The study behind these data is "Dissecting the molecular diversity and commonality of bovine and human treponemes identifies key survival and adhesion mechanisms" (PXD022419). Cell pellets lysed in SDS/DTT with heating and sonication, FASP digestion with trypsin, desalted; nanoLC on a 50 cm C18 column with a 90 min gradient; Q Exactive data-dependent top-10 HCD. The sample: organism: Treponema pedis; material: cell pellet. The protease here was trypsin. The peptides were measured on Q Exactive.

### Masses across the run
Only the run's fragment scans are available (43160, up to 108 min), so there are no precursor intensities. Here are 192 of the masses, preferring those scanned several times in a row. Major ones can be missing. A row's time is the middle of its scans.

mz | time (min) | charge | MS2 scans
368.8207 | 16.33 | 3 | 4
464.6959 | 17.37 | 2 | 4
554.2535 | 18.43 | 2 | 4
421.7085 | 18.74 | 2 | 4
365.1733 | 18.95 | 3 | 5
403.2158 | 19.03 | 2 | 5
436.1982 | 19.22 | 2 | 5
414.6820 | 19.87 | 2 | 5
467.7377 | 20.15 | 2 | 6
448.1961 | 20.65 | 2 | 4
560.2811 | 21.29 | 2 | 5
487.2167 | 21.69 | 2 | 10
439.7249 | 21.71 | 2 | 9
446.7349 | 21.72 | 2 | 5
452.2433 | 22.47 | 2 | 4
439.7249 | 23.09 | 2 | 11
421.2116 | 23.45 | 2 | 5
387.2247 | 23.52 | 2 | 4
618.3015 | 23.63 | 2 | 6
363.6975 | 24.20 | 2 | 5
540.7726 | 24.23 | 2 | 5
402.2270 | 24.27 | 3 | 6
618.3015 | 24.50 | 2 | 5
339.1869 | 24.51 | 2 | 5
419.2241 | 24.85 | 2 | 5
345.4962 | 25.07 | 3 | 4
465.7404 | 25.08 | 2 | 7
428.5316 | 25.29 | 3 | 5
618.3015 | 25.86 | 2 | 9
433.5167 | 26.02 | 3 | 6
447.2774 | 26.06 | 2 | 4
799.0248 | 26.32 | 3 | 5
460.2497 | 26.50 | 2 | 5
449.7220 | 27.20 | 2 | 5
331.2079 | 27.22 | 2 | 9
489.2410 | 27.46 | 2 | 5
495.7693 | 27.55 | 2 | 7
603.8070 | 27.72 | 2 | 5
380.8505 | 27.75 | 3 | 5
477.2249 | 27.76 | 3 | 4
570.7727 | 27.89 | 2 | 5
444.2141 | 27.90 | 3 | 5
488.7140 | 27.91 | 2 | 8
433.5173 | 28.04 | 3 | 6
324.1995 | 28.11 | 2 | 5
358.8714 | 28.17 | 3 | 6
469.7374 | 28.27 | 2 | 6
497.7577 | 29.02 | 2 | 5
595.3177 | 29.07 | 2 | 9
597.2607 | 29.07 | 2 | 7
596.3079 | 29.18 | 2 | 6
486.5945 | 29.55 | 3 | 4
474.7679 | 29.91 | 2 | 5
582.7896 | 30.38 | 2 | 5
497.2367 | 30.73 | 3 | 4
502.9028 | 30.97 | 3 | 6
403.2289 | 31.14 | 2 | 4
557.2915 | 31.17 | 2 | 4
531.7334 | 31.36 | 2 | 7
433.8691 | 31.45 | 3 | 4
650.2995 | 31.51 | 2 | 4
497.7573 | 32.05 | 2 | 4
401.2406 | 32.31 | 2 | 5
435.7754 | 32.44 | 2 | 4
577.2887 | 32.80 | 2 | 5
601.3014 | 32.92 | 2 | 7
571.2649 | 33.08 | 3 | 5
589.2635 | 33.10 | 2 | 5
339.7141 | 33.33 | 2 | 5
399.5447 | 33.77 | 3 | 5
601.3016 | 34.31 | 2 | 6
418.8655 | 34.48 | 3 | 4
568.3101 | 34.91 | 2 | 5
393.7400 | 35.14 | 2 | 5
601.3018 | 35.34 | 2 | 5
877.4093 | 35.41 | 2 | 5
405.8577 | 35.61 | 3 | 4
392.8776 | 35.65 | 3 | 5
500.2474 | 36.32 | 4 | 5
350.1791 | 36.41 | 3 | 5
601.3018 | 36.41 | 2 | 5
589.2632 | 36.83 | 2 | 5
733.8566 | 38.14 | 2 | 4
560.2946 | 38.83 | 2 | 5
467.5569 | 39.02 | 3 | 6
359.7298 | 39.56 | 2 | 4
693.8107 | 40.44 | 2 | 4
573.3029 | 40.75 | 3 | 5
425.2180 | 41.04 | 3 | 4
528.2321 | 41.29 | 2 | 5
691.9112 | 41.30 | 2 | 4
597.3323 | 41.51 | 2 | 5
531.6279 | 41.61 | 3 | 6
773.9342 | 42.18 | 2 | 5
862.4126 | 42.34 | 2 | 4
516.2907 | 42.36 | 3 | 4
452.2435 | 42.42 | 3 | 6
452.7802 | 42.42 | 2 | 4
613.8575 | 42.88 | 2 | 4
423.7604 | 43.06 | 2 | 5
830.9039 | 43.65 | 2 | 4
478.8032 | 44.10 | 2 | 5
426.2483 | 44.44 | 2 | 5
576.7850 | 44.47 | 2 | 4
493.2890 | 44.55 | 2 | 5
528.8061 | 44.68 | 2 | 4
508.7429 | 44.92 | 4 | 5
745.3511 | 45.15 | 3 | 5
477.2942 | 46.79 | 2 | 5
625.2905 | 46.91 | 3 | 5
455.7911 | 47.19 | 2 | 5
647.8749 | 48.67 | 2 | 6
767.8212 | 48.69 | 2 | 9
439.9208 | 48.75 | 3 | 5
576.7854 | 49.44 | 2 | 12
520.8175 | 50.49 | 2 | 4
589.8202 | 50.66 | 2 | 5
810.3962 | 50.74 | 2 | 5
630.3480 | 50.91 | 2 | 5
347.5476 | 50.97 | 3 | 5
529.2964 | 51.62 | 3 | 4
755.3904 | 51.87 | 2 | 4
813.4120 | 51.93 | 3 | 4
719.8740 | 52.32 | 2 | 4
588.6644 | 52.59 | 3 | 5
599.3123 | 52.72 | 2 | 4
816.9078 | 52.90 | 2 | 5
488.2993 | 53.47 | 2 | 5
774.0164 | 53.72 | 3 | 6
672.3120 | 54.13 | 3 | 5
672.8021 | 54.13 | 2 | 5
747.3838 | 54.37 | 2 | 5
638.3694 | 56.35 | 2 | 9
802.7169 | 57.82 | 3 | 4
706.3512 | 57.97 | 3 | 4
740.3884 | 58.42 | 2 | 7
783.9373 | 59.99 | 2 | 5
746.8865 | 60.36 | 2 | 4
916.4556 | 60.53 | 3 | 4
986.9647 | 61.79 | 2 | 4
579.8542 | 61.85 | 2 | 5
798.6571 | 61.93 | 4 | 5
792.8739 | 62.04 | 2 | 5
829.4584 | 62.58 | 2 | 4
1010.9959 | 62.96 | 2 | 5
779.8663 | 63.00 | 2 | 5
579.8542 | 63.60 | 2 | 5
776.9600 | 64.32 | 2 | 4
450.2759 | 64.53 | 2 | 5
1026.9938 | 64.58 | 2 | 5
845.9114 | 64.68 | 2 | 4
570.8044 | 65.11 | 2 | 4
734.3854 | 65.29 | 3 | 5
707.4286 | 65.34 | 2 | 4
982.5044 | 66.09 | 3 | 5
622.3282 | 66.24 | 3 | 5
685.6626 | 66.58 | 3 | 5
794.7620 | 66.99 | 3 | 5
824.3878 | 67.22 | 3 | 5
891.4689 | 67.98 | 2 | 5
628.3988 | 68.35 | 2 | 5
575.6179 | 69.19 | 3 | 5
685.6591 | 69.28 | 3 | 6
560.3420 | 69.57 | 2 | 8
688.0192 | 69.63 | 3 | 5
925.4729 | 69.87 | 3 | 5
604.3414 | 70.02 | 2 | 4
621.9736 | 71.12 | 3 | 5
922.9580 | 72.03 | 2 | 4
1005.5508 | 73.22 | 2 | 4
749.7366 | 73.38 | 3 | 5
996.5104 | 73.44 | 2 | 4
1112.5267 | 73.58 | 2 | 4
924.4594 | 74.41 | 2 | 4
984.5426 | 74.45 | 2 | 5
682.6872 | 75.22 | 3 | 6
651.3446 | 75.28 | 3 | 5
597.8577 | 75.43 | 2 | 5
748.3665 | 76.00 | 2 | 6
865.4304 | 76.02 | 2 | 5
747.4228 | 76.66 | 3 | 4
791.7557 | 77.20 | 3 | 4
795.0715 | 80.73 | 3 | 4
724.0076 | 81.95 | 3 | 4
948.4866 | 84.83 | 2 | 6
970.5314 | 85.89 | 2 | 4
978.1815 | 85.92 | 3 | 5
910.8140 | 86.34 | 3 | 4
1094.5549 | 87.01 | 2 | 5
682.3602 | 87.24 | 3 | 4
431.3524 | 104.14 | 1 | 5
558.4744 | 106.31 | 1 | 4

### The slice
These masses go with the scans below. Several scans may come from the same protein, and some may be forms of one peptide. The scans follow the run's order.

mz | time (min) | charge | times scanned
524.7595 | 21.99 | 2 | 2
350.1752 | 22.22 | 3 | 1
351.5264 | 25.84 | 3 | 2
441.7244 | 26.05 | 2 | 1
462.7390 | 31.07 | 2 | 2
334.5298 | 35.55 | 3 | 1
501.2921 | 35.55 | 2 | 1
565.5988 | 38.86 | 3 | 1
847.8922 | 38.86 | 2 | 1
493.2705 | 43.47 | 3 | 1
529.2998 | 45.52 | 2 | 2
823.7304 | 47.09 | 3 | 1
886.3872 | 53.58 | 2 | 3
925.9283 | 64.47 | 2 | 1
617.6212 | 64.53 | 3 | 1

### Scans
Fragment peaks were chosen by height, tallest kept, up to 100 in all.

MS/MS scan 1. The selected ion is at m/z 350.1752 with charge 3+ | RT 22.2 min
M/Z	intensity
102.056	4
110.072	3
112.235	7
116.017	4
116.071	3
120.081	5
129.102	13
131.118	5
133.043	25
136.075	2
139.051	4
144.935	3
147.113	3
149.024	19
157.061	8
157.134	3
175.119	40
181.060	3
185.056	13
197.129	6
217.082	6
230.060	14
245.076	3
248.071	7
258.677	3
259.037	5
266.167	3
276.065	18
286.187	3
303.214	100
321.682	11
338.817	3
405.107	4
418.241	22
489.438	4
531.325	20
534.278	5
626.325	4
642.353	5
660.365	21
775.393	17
Sequences that fit:
* LC[+57.0215]DELDKR (prob. 99%)
Protein: (R)-2-hydroxyglutaryl-CoA dehydratase subunit beta (TPE_0431, S5ZK33, Treponema pedis)
Matched peaks: y1 175.119 | y2 303.214 | y3 418.241 | y4 531.325 | y4^2 266.167 | y5 660.365 | y6 775.393 | y2-NH3 286.187 | y5-H2O 642.353 | y5-H2O^2 321.682 | internal DE-CO 217.082 | internal DE 245.076 | internal C[+57.0215]D-CO 248.071 | internal C[+57.0215]D 276.065 | internal C[+57.0215]DE 405.107 | imm. E 102.056 | imm. C(cam) 133.043

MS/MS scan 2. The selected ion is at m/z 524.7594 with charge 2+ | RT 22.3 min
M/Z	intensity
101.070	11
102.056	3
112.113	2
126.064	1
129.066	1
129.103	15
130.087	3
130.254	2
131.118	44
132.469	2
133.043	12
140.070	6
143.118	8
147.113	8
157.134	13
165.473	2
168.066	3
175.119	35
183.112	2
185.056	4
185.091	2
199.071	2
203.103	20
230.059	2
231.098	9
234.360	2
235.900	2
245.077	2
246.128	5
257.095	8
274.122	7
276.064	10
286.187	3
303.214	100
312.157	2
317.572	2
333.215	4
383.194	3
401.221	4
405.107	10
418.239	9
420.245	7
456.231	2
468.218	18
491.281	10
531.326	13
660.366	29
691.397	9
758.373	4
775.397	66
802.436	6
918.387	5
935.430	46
The same neutral mass as scan 1, in a different charge state and at about the same time. Recurring here: that scan's y1, y2, y3, y4, y5 and y6.
Sequences that fit:
* LC[+57.0215]DELDKR (prob. 99%)
Protein: (R)-2-hydroxyglutaryl-CoA dehydratase subunit beta (TPE_0431, S5ZK33, Treponema pedis)
Matched peaks: y1 175.119 | y2 303.214 | y3 418.239 | y4 531.326 | y5 660.366 | y6 775.397 | y7 935.430 | y7^2 468.218 | b2 274.122 | y2-NH3 286.187 | y6-NH3 758.373 | a2 246.128 | internal DE 245.077 | internal C[+57.0215]D 276.064 | internal C[+57.0215]DE 405.107 | imm. E 102.056 | imm. C(cam) 133.043

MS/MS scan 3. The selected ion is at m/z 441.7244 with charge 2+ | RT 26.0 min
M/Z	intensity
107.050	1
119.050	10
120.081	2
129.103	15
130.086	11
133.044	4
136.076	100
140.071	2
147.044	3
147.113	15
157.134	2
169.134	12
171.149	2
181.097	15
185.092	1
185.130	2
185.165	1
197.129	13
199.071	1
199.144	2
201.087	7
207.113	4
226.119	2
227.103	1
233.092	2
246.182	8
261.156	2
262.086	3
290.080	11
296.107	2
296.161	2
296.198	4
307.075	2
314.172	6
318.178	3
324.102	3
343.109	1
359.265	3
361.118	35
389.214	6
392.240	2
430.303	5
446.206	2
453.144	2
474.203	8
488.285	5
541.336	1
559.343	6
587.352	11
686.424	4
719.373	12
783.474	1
Sequences that fit:
* YC[+57.0215]EALVK (prob. 99%)
Protein: (R)-2-hydroxyglutaryl-CoA dehydratase subunit beta (TPE_0431, S5ZK33, Treponema pedis)
Matched peaks: y1 147.113 | y2 246.182 | y3 359.265 | y4 430.303 | y5 559.343 | y6 719.373 | b2 324.102 | b3 453.144 | y1-H2O 129.103 | y1-NH3 130.086 | y5-H2O 541.336 | a2 296.107 | internal AL-CO 157.134 | internal AL 185.130 | internal EA 201.087 | internal C[+57.0215]E-CO 262.086 | internal C[+57.0215]E 290.080 | internal EAL-H2O 296.161 | internal EAL 314.172 | internal C[+57.0215]EA-H2O 343.109 | internal C[+57.0215]EA 361.118 | internal C[+57.0215]EAL 474.203 | imm. C(cam) 133.044 | imm. Y 136.076
Looks chimeric with: VPVVVAGNK [z=2] - b2 197.129 | y2 261.156 | b3 296.198 | y3 318.178 | y4 389.214 | y5 488.285 | y6 587.352 | y7 686.424 | y8 783.474

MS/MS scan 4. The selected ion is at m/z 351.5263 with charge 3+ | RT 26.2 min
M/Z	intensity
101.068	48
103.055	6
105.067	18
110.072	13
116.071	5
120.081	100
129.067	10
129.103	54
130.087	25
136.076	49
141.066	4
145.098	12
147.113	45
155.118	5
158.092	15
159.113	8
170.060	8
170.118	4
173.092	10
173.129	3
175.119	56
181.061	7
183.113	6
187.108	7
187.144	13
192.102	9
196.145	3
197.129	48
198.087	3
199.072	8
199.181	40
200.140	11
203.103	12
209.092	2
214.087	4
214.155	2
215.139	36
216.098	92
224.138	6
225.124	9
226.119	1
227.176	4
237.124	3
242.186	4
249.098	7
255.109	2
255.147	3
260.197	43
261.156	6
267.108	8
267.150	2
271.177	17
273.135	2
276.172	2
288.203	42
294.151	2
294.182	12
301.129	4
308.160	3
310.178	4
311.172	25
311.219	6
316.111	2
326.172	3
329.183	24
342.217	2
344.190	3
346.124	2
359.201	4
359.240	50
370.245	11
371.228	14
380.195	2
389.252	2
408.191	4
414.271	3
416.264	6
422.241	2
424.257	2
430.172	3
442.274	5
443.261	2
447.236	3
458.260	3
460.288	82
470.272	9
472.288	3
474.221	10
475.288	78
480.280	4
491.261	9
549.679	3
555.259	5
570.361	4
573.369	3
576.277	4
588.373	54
Sequences that fit:
* KTEDVSVFK (prob. 90%)
Protein: (R)-2-hydroxyglutaryl-CoA dehydratase subunit beta (TPE_0431, S5ZK33, Treponema pedis)
Matched peaks: y1 147.113 | y2 294.182 | y3^2 197.129 | y4 480.280 | b4 474.221 | b7^2 380.195 | y1-H2O 129.103 | y1-NH3 130.087 | y2-H2O 276.172 | imm. F 120.081

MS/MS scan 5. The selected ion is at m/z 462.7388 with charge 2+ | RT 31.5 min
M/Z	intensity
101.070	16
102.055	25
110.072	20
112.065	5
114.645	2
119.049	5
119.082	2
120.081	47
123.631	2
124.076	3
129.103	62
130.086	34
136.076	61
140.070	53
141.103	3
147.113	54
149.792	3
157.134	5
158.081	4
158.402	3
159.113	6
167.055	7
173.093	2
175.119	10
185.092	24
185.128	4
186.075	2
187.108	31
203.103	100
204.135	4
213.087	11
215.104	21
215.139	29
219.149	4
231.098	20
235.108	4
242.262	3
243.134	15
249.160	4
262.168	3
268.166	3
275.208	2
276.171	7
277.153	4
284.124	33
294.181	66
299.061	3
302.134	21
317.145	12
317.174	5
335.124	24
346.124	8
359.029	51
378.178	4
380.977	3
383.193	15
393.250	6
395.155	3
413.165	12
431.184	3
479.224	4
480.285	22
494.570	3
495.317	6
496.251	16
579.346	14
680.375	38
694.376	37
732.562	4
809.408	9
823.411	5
Compared with scan 4, this peptide measures about 128.09 Da lighter. Recurring here: that scan's y1, y2 and y4. Moved by the same mass: scan 4's b4 to 346.124 (b3 here).
Sequences that fit:
* TEDVSVFK (prob. 99%)
Protein: (R)-2-hydroxyglutaryl-CoA dehydratase subunit beta (TPE_0431, S5ZK33, Treponema pedis)
Matched peaks: y1 147.113 | y2 294.181 | y3 393.250 | y4 480.285 | y5 579.346 | y6 694.376 | y7 823.411 | b2 231.098 | b3 346.124 | y1-H2O 129.103 | y1-NH3 130.086 | y2-H2O 276.171 | y2-NH3 277.153 | b2-H2O 213.087 | a2 203.103 | internal DVS-H2O 284.124 | internal DVS 302.134 | imm. E 102.055 | imm. F 120.081

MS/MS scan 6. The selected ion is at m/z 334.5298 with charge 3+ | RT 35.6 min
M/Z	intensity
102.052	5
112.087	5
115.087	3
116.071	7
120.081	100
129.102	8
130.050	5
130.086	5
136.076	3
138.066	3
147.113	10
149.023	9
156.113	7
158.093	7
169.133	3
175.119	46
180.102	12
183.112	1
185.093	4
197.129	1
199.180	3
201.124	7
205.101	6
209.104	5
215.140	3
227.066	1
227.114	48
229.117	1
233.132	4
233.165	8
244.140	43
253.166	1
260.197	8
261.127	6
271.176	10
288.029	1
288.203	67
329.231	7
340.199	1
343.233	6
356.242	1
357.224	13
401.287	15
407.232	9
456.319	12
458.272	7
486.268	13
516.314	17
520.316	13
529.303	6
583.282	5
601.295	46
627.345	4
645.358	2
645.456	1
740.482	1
Sequences that fit:
* SRIEDIIR (prob. 99%)
Protein: (R)-2-hydroxyglutaryl-CoA dehydratase subunit beta (TPE_0431, S5ZK33, Treponema pedis)
Matched peaks: y1 175.119 | y2 288.203 | y3 401.287 | y4 516.314 | y5 645.358 | b2 244.140 | b3 357.224 | b4 486.268 | b5 601.295 | y1-NH3 158.093 | y2-NH3 271.176 | y5-H2O 627.345 | b2-NH3 227.114 | b3-NH3 340.199 | b5-H2O 583.282 | a3 329.231 | a4 458.272 | internal DI-CO 201.124 | internal DI 229.117 | imm. R-NH3 112.087

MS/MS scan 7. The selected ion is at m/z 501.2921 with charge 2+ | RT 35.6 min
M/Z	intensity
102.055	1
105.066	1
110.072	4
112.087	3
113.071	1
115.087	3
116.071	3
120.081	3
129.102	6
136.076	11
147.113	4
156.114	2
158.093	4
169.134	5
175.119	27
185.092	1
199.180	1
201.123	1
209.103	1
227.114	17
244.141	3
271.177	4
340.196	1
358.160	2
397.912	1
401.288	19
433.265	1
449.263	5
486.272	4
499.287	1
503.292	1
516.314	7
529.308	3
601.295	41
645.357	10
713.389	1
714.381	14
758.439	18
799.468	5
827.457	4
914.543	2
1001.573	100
The same neutral mass as scan 6, in a different charge state and at about the same time. Recurring here: that scan's b2, b4, b5, y1, y3, y4 and y5.
Sequences that fit:
* SRIEDIIR (prob. 99%)
Protein: (R)-2-hydroxyglutaryl-CoA dehydratase subunit beta (TPE_0431, S5ZK33, Treponema pedis)
Matched peaks: y1 175.119 | y3 401.288 | y4 516.314 | y5 645.357 | y6 758.439 | y7 914.543 | b2 244.141 | b4 486.272 | b5 601.295 | b6 714.381 | b7 827.457 | y1-NH3 158.093 | y2-NH3 271.177 | y4-NH3 499.287 | y7-NH3^2 449.263 | b2-NH3 227.114 | b3-NH3 340.196 | a7 799.468 | precursor 1001.573 | internal IED 358.160 | imm. E 102.055 | imm. R-NH3 112.087

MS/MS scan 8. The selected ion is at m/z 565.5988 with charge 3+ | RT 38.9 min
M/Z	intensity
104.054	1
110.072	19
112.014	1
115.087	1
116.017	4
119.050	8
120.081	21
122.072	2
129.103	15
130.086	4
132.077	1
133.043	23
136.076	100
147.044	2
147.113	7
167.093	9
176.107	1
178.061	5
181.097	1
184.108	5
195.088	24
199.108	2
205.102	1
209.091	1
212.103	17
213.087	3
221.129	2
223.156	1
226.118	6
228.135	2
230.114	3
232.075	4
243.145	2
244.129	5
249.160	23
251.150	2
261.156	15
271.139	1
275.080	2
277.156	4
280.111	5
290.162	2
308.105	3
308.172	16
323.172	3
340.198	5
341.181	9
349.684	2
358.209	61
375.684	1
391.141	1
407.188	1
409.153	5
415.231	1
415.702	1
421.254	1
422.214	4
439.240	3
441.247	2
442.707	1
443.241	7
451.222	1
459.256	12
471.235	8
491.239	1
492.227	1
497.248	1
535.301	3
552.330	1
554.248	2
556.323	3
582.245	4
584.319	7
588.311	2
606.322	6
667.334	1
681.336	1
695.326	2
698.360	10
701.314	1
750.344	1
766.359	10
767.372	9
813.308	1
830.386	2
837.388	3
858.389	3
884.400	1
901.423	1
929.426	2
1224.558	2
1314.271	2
Sequences that fit:
* YLGHINC[+57.0215]AC[+57.0215]FTPNK (prob. 99%)
Protein: (R)-2-hydroxyglutaryl-CoA dehydratase subunit beta (TPE_0431, S5ZK33, Treponema pedis)
Matched peaks: y1 147.113 | y2 261.156 | y3 358.209 | y4 459.256 | y5 606.322 | y6 766.359 | y7 837.388 | y10 1224.558 | b2 277.156 | b4 471.235 | b5 584.319 | b6 698.360 | b6^2 349.684 | b7 858.389 | b8 929.426 | y1-H2O 129.103 | y1-NH3 130.086 | y2-H2O 243.145 | y2-NH3 244.129 | y3-H2O 340.198 | y3-NH3 341.181 | y4-H2O 441.247 | y4-H2O^2 221.129 | y5-H2O 588.311 | y12-NH3^2 701.314 | b6-NH3 681.336 | a2 249.160 | a4 443.241 | a5 556.323 | internal GH-CO 167.093 | internal TP-H2O 181.097 | internal PN-CO 184.108 | internal GH 195.088 | internal TP 199.108 | internal PN 212.103 | internal HI-CO 223.156 | internal IN 228.135 | internal C[+57.0215]A 232.075 | internal HI 251.150 | internal NC[+57.0215] 275.080 | internal C[+57.0215]F-CO 280.111 | internal C[+57.0215]F 308.105 | internal LGH 308.172 | internal C[+57.0215]FT-H2O 391.141 | internal C[+57.0215]FT 409.153 | internal LGHI 421.254 | internal GHIN 422.214 | imm. H 110.072 | imm. F 120.081 | imm. C(cam) 133.043 | imm. Y 136.076

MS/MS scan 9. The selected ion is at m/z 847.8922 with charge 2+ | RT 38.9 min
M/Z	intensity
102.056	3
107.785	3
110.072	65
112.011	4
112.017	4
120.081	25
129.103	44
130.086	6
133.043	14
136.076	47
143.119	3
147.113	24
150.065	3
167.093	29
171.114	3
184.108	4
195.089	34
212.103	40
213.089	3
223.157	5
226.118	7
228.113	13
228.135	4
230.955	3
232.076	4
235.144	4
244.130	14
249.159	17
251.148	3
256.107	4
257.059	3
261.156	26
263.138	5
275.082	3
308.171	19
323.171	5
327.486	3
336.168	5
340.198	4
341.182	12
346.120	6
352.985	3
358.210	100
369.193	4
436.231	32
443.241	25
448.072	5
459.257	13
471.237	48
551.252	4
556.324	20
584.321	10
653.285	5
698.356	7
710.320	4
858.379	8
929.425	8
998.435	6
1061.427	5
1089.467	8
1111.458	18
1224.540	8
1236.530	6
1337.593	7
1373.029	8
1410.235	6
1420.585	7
The same neutral mass as scan 8, at another charge and at about the same time. Recurring here: that scan's b6, b7, b8, y1, y2, y3, y4 and y10.
Sequences that fit:
* YLGHINC[+57.0215]AC[+57.0215]FTPNK (prob. 99%)
Protein: (R)-2-hydroxyglutaryl-CoA dehydratase subunit beta (TPE_0431, S5ZK33, Treponema pedis)
Matched peaks: y1 147.113 | y2 261.156 | y3 358.210 | y4 459.257 | y9 1111.458 | y10 1224.540 | b4 471.237 | b5 584.321 | b6 698.356 | b7 858.379 | b8 929.425 | b9 1089.467 | b10 1236.530 | b11 1337.593 | y1-H2O 129.103 | y1-NH3 130.086 | y2-NH3 244.130 | y3-H2O 340.198 | y3-NH3 341.182 | a2 249.159 | a4 443.241 | a5 556.324 | internal LG-CO 143.119 | internal GH-CO 167.093 | internal LG 171.114 | internal PN-CO 184.108 | internal GH 195.089 | internal PN 212.103 | internal IN 228.135 | internal C[+57.0215]A 232.076 | internal NC[+57.0215] 275.082 | internal LGH 308.171 | internal NC[+57.0215]A 346.120 | imm. H 110.072 | imm. F 120.081 | imm. C(cam) 133.043 | imm. Y 136.076

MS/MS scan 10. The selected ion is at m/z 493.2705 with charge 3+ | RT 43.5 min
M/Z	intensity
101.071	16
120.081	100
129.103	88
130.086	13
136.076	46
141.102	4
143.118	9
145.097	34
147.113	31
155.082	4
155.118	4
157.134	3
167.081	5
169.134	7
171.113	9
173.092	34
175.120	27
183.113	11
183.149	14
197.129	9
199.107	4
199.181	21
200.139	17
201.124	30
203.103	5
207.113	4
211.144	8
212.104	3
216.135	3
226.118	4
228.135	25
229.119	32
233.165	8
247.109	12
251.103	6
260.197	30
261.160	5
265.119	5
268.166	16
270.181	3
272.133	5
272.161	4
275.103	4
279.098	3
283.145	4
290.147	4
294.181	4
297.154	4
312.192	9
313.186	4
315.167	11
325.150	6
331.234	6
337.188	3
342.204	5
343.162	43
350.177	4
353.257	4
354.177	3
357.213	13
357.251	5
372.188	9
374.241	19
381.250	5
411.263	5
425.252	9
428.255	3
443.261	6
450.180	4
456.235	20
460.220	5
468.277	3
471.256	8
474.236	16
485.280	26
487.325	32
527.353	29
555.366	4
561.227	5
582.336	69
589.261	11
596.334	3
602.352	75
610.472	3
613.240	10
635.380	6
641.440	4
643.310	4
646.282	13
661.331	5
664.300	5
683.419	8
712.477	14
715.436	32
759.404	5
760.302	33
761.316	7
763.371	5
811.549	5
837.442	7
Sequences that fit:
* EYKADGVIDLNLK (prob. 99%)
Protein: (R)-2-hydroxyglutaryl-CoA dehydratase subunit beta (TPE_0431, S5ZK33, Treponema pedis)
Matched peaks: y1 147.113 | y2 260.197 | y3 374.241 | y4 487.325 | y5 602.352 | y6 715.436 | b6 664.300 | b7 763.371 | y1-H2O 129.103 | y1-NH3 130.086 | y3-NH3 357.213 | b2-H2O 275.103 | b4-H2O 474.236 | b5-H2O 589.261 | b6-H2O 646.282 | a2 265.119 | internal GVI 270.181 | internal KAD 315.167 | internal IDL 342.204 | internal DLN 343.162 | internal KADG 372.188 | imm. Y 136.076

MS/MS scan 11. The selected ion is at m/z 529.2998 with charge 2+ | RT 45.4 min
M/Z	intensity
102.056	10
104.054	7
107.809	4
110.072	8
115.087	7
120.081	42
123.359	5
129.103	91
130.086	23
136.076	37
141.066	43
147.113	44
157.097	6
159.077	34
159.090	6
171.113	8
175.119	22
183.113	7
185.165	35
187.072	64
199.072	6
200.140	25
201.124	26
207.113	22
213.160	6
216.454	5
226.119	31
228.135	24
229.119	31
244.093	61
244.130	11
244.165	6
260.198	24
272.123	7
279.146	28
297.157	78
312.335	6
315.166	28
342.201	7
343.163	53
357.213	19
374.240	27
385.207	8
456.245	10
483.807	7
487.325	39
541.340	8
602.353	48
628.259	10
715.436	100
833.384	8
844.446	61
Relative to scan 10, this peptide measures about 420.20 Da lighter. The peaks in common include scan 10's y1, y2, y3, y4, y5 and y6. Shifted by that mass: scan 10's b6 to 244.093 (b3 here), b7 to 343.163 (b4 here).
Sequences that fit:
* ADGVIDLNLK (prob. 99%)
Protein: (R)-2-hydroxyglutaryl-CoA dehydratase subunit beta (TPE_0431, S5ZK33, Treponema pedis)
Matched peaks: y1 147.113 | y2 260.198 | y3 374.240 | y4 487.325 | y5 602.353 | y6 715.436 | b2 187.072 | b3 244.093 | b4 343.163 | b5 456.245 | y1-H2O 129.103 | y1-NH3 130.086 | y3-NH3 357.213 | a2 159.077 | a4 315.166 | internal GV 157.097 | internal VI-CO 185.165 | internal LN-CO 200.140 | internal ID-CO 201.124 | internal VI 213.160 | internal LN 228.135 | internal ID 229.119 | internal DGV 272.123 | internal IDL 342.201 | internal DGVI 385.207

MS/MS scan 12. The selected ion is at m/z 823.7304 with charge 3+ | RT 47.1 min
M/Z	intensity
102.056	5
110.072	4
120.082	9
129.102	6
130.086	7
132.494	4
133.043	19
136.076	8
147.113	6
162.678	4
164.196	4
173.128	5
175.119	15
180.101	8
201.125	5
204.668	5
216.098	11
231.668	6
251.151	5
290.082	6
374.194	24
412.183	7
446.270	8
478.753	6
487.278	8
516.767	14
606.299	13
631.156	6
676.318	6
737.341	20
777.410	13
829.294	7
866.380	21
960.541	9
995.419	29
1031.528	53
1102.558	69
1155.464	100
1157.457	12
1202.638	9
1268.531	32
Sequences that fit:
* VHHIIETSGGAVIC[+57.0215]EEMC[+57.0215]TGIR (prob. 99%)
Protein: (R)-2-hydroxyglutaryl-CoA dehydratase subunit beta (TPE_0431, S5ZK33, Treponema pedis)
Matched peaks: y1 175.119 | y4 446.270 | y5 606.299 | y6 737.341 | y7 866.380 | y8 995.419 | y9 1155.464 | y10 1268.531 | b3 374.194 | b4 487.278 | b10 1031.528 | b11 1102.558 | b9-H2O^2 478.753 | internal HI 251.151 | internal C[+57.0215]E 290.082 | imm. E 102.056 | imm. H 110.072 | imm. C(cam) 133.043

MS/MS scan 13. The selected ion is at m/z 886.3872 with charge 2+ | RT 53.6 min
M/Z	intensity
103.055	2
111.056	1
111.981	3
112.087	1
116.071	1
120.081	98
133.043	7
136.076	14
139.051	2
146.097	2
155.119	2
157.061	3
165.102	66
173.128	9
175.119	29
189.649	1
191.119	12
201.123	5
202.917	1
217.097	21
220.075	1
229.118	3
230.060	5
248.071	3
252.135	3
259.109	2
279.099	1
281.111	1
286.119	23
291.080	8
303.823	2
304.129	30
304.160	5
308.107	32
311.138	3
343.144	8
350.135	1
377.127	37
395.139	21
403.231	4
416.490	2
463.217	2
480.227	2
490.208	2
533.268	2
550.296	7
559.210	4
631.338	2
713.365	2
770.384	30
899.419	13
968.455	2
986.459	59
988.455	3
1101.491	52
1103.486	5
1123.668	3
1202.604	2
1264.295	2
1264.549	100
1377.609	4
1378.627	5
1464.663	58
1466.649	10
Sequences that fit:
* FC[+57.0215]SIYDSEGYFVER (prob. 99%)
Protein: (R)-2-hydroxyglutaryl-CoA dehydratase subunit beta (TPE_0431, S5ZK33, Treponema pedis)
Matched peaks: y1 175.119 | y2 304.160 | y3 403.231 | y4 550.296 | y5 713.365 | y6 770.384 | y7 899.419 | y8 986.459 | y9 1101.491 | y10 1264.549 | y12 1464.663 | b2 308.107 | b3 395.139 | y4-NH3 533.268 | y8-H2O 968.455 | b3-H2O 377.127 | b4-H2O 490.208 | internal SI-CO 173.128 | internal SI 201.123 | internal C[+57.0215]S-CO 220.075 | internal VE 229.118 | internal C[+57.0215]S-H2O 230.060 | internal C[+57.0215]S 248.071 | internal YD 279.099 | internal YF 311.138 | internal EGY 350.135 | imm. R-NH3 112.087 | imm. F 120.081 | imm. C(cam) 133.043 | imm. Y 136.076

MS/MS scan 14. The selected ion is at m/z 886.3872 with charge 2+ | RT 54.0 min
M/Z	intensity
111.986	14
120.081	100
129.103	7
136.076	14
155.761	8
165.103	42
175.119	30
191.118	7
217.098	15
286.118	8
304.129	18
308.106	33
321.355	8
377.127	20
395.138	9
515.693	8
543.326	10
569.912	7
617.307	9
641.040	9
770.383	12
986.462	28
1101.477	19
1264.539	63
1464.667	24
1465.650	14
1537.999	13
The same precursor as scan 13 and at about the same time. Recurring here: that scan's b2, b3, y1, y6, y8, y9, y10 and y12.
Sequences that fit:
* FC[+57.0215]SIYDSEGYFVER (prob. 99%)
Protein: (R)-2-hydroxyglutaryl-CoA dehydratase subunit beta (TPE_0431, S5ZK33, Treponema pedis)
Matched peaks: y1 175.119 | y6 770.383 | y8 986.462 | y9 1101.477 | y10 1264.539 | y12 1464.667 | b2 308.106 | b3 395.138 | b3-H2O 377.127 | imm. F 120.081 | imm. Y 136.076

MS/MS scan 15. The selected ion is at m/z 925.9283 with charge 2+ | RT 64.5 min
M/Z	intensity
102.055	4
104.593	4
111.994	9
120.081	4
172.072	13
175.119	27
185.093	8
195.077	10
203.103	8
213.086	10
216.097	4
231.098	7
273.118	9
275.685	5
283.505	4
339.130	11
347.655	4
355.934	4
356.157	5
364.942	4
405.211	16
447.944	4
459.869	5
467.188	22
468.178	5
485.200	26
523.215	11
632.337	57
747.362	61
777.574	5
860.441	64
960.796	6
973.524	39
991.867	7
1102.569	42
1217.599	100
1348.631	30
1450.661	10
Sequences that fit:
* ETGNTMDELIDNLTER (prob. 99%)
Protein: (R)-2-hydroxyglutaryl-CoA dehydratase subunit beta (TPE_0431, S5ZK33, Treponema pedis)
Matched peaks: y1 175.119 | y3 405.211 | y5 632.337 | y6 747.362 | y7 860.441 | y8 973.524 | y9 1102.569 | y10 1217.599 | y11 1348.631 | b2 231.098 | b2-H2O 213.086 | b5-H2O 485.200 | a1 102.055 | a2 203.103 | internal GN 172.072 | internal NT 216.097 | internal TGN 273.118

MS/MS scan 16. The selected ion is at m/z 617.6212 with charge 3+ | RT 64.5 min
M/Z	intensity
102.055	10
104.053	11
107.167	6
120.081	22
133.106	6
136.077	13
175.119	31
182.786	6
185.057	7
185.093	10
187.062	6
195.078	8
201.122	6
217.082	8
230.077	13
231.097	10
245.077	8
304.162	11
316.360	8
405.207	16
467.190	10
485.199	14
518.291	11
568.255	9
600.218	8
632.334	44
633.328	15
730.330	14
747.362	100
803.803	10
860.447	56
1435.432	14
The same neutral mass as scan 15, in a different charge state and at about the same time. The peaks in common include scan 15's b2, y1, y3, y5, y6 and y7.
Sequences that fit:
* ETGNTMDELIDNLTER (prob. 99%)
Protein: (R)-2-hydroxyglutaryl-CoA dehydratase subunit beta (TPE_0431, S5ZK33, Treponema pedis)
Matched peaks: y1 175.119 | y2 304.162 | y3 405.207 | y4 518.291 | y5 632.334 | y6 747.362 | y7 860.447 | b2 231.097 | y6-NH3 730.330 | b5-H2O 485.199 | a1 102.055 | internal DE-CO 217.082 | internal DN 230.077 | internal DE 245.077 | imm. M 104.053

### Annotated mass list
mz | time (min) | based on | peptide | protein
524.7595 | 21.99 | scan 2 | LC[+57.0215]DELDKR | (R)-2-hydroxyglutaryl-CoA dehydratase subunit beta (S5ZK33)
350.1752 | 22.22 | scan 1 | LC[+57.0215]DELDKR | (R)-2-hydroxyglutaryl-CoA dehydratase subunit beta (S5ZK33)
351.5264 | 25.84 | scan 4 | KTEDVSVFK | (R)-2-hydroxyglutaryl-CoA dehydratase subunit beta (S5ZK33)
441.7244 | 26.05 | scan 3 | YC[+57.0215]EALVK | (R)-2-hydroxyglutaryl-CoA dehydratase subunit beta (S5ZK33)
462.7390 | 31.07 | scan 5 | TEDVSVFK | (R)-2-hydroxyglutaryl-CoA dehydratase subunit beta (S5ZK33)
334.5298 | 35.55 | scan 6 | SRIEDIIR | (R)-2-hydroxyglutaryl-CoA dehydratase subunit beta (S5ZK33)
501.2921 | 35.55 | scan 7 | SRIEDIIR | (R)-2-hydroxyglutaryl-CoA dehydratase subunit beta (S5ZK33)
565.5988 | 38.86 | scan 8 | YLGHINC[+57.0215]AC[+57.0215]FTPNK | (R)-2-hydroxyglutaryl-CoA dehydratase subunit beta (S5ZK33)
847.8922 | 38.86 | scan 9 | YLGHINC[+57.0215]AC[+57.0215]FTPNK | (R)-2-hydroxyglutaryl-CoA dehydratase subunit beta (S5ZK33)
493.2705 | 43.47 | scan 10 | EYKADGVIDLNLK | (R)-2-hydroxyglutaryl-CoA dehydratase subunit beta (S5ZK33)
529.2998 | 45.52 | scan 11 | ADGVIDLNLK | (R)-2-hydroxyglutaryl-CoA dehydratase subunit beta (S5ZK33)
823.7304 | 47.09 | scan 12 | VHHIIETSGGAVIC[+57.0215]EEMC[+57.0215]TGIR | (R)-2-hydroxyglutaryl-CoA dehydratase subunit beta (S5ZK33)
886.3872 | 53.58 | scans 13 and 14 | FC[+57.0215]SIYDSEGYFVER | (R)-2-hydroxyglutaryl-CoA dehydratase subunit beta (S5ZK33)
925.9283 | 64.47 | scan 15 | ETGNTMDELIDNLTER | (R)-2-hydroxyglutaryl-CoA dehydratase subunit beta (S5ZK33)
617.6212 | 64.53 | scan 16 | ETGNTMDELIDNLTER | (R)-2-hydroxyglutaryl-CoA dehydratase subunit beta (S5ZK33)

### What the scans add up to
- Scans 1, 2, 3, 4, 5, 6, 7, 8, 9, 10, 11, 12, 13, 14, 15 and 16: 11 peptides of (R)-2-hydroxyglutaryl-CoA dehydratase subunit beta (TPE_0431, S5ZK33, Treponema pedis). These scans cover residues 250-266, 286-352 and 356-382 of its 418 residues.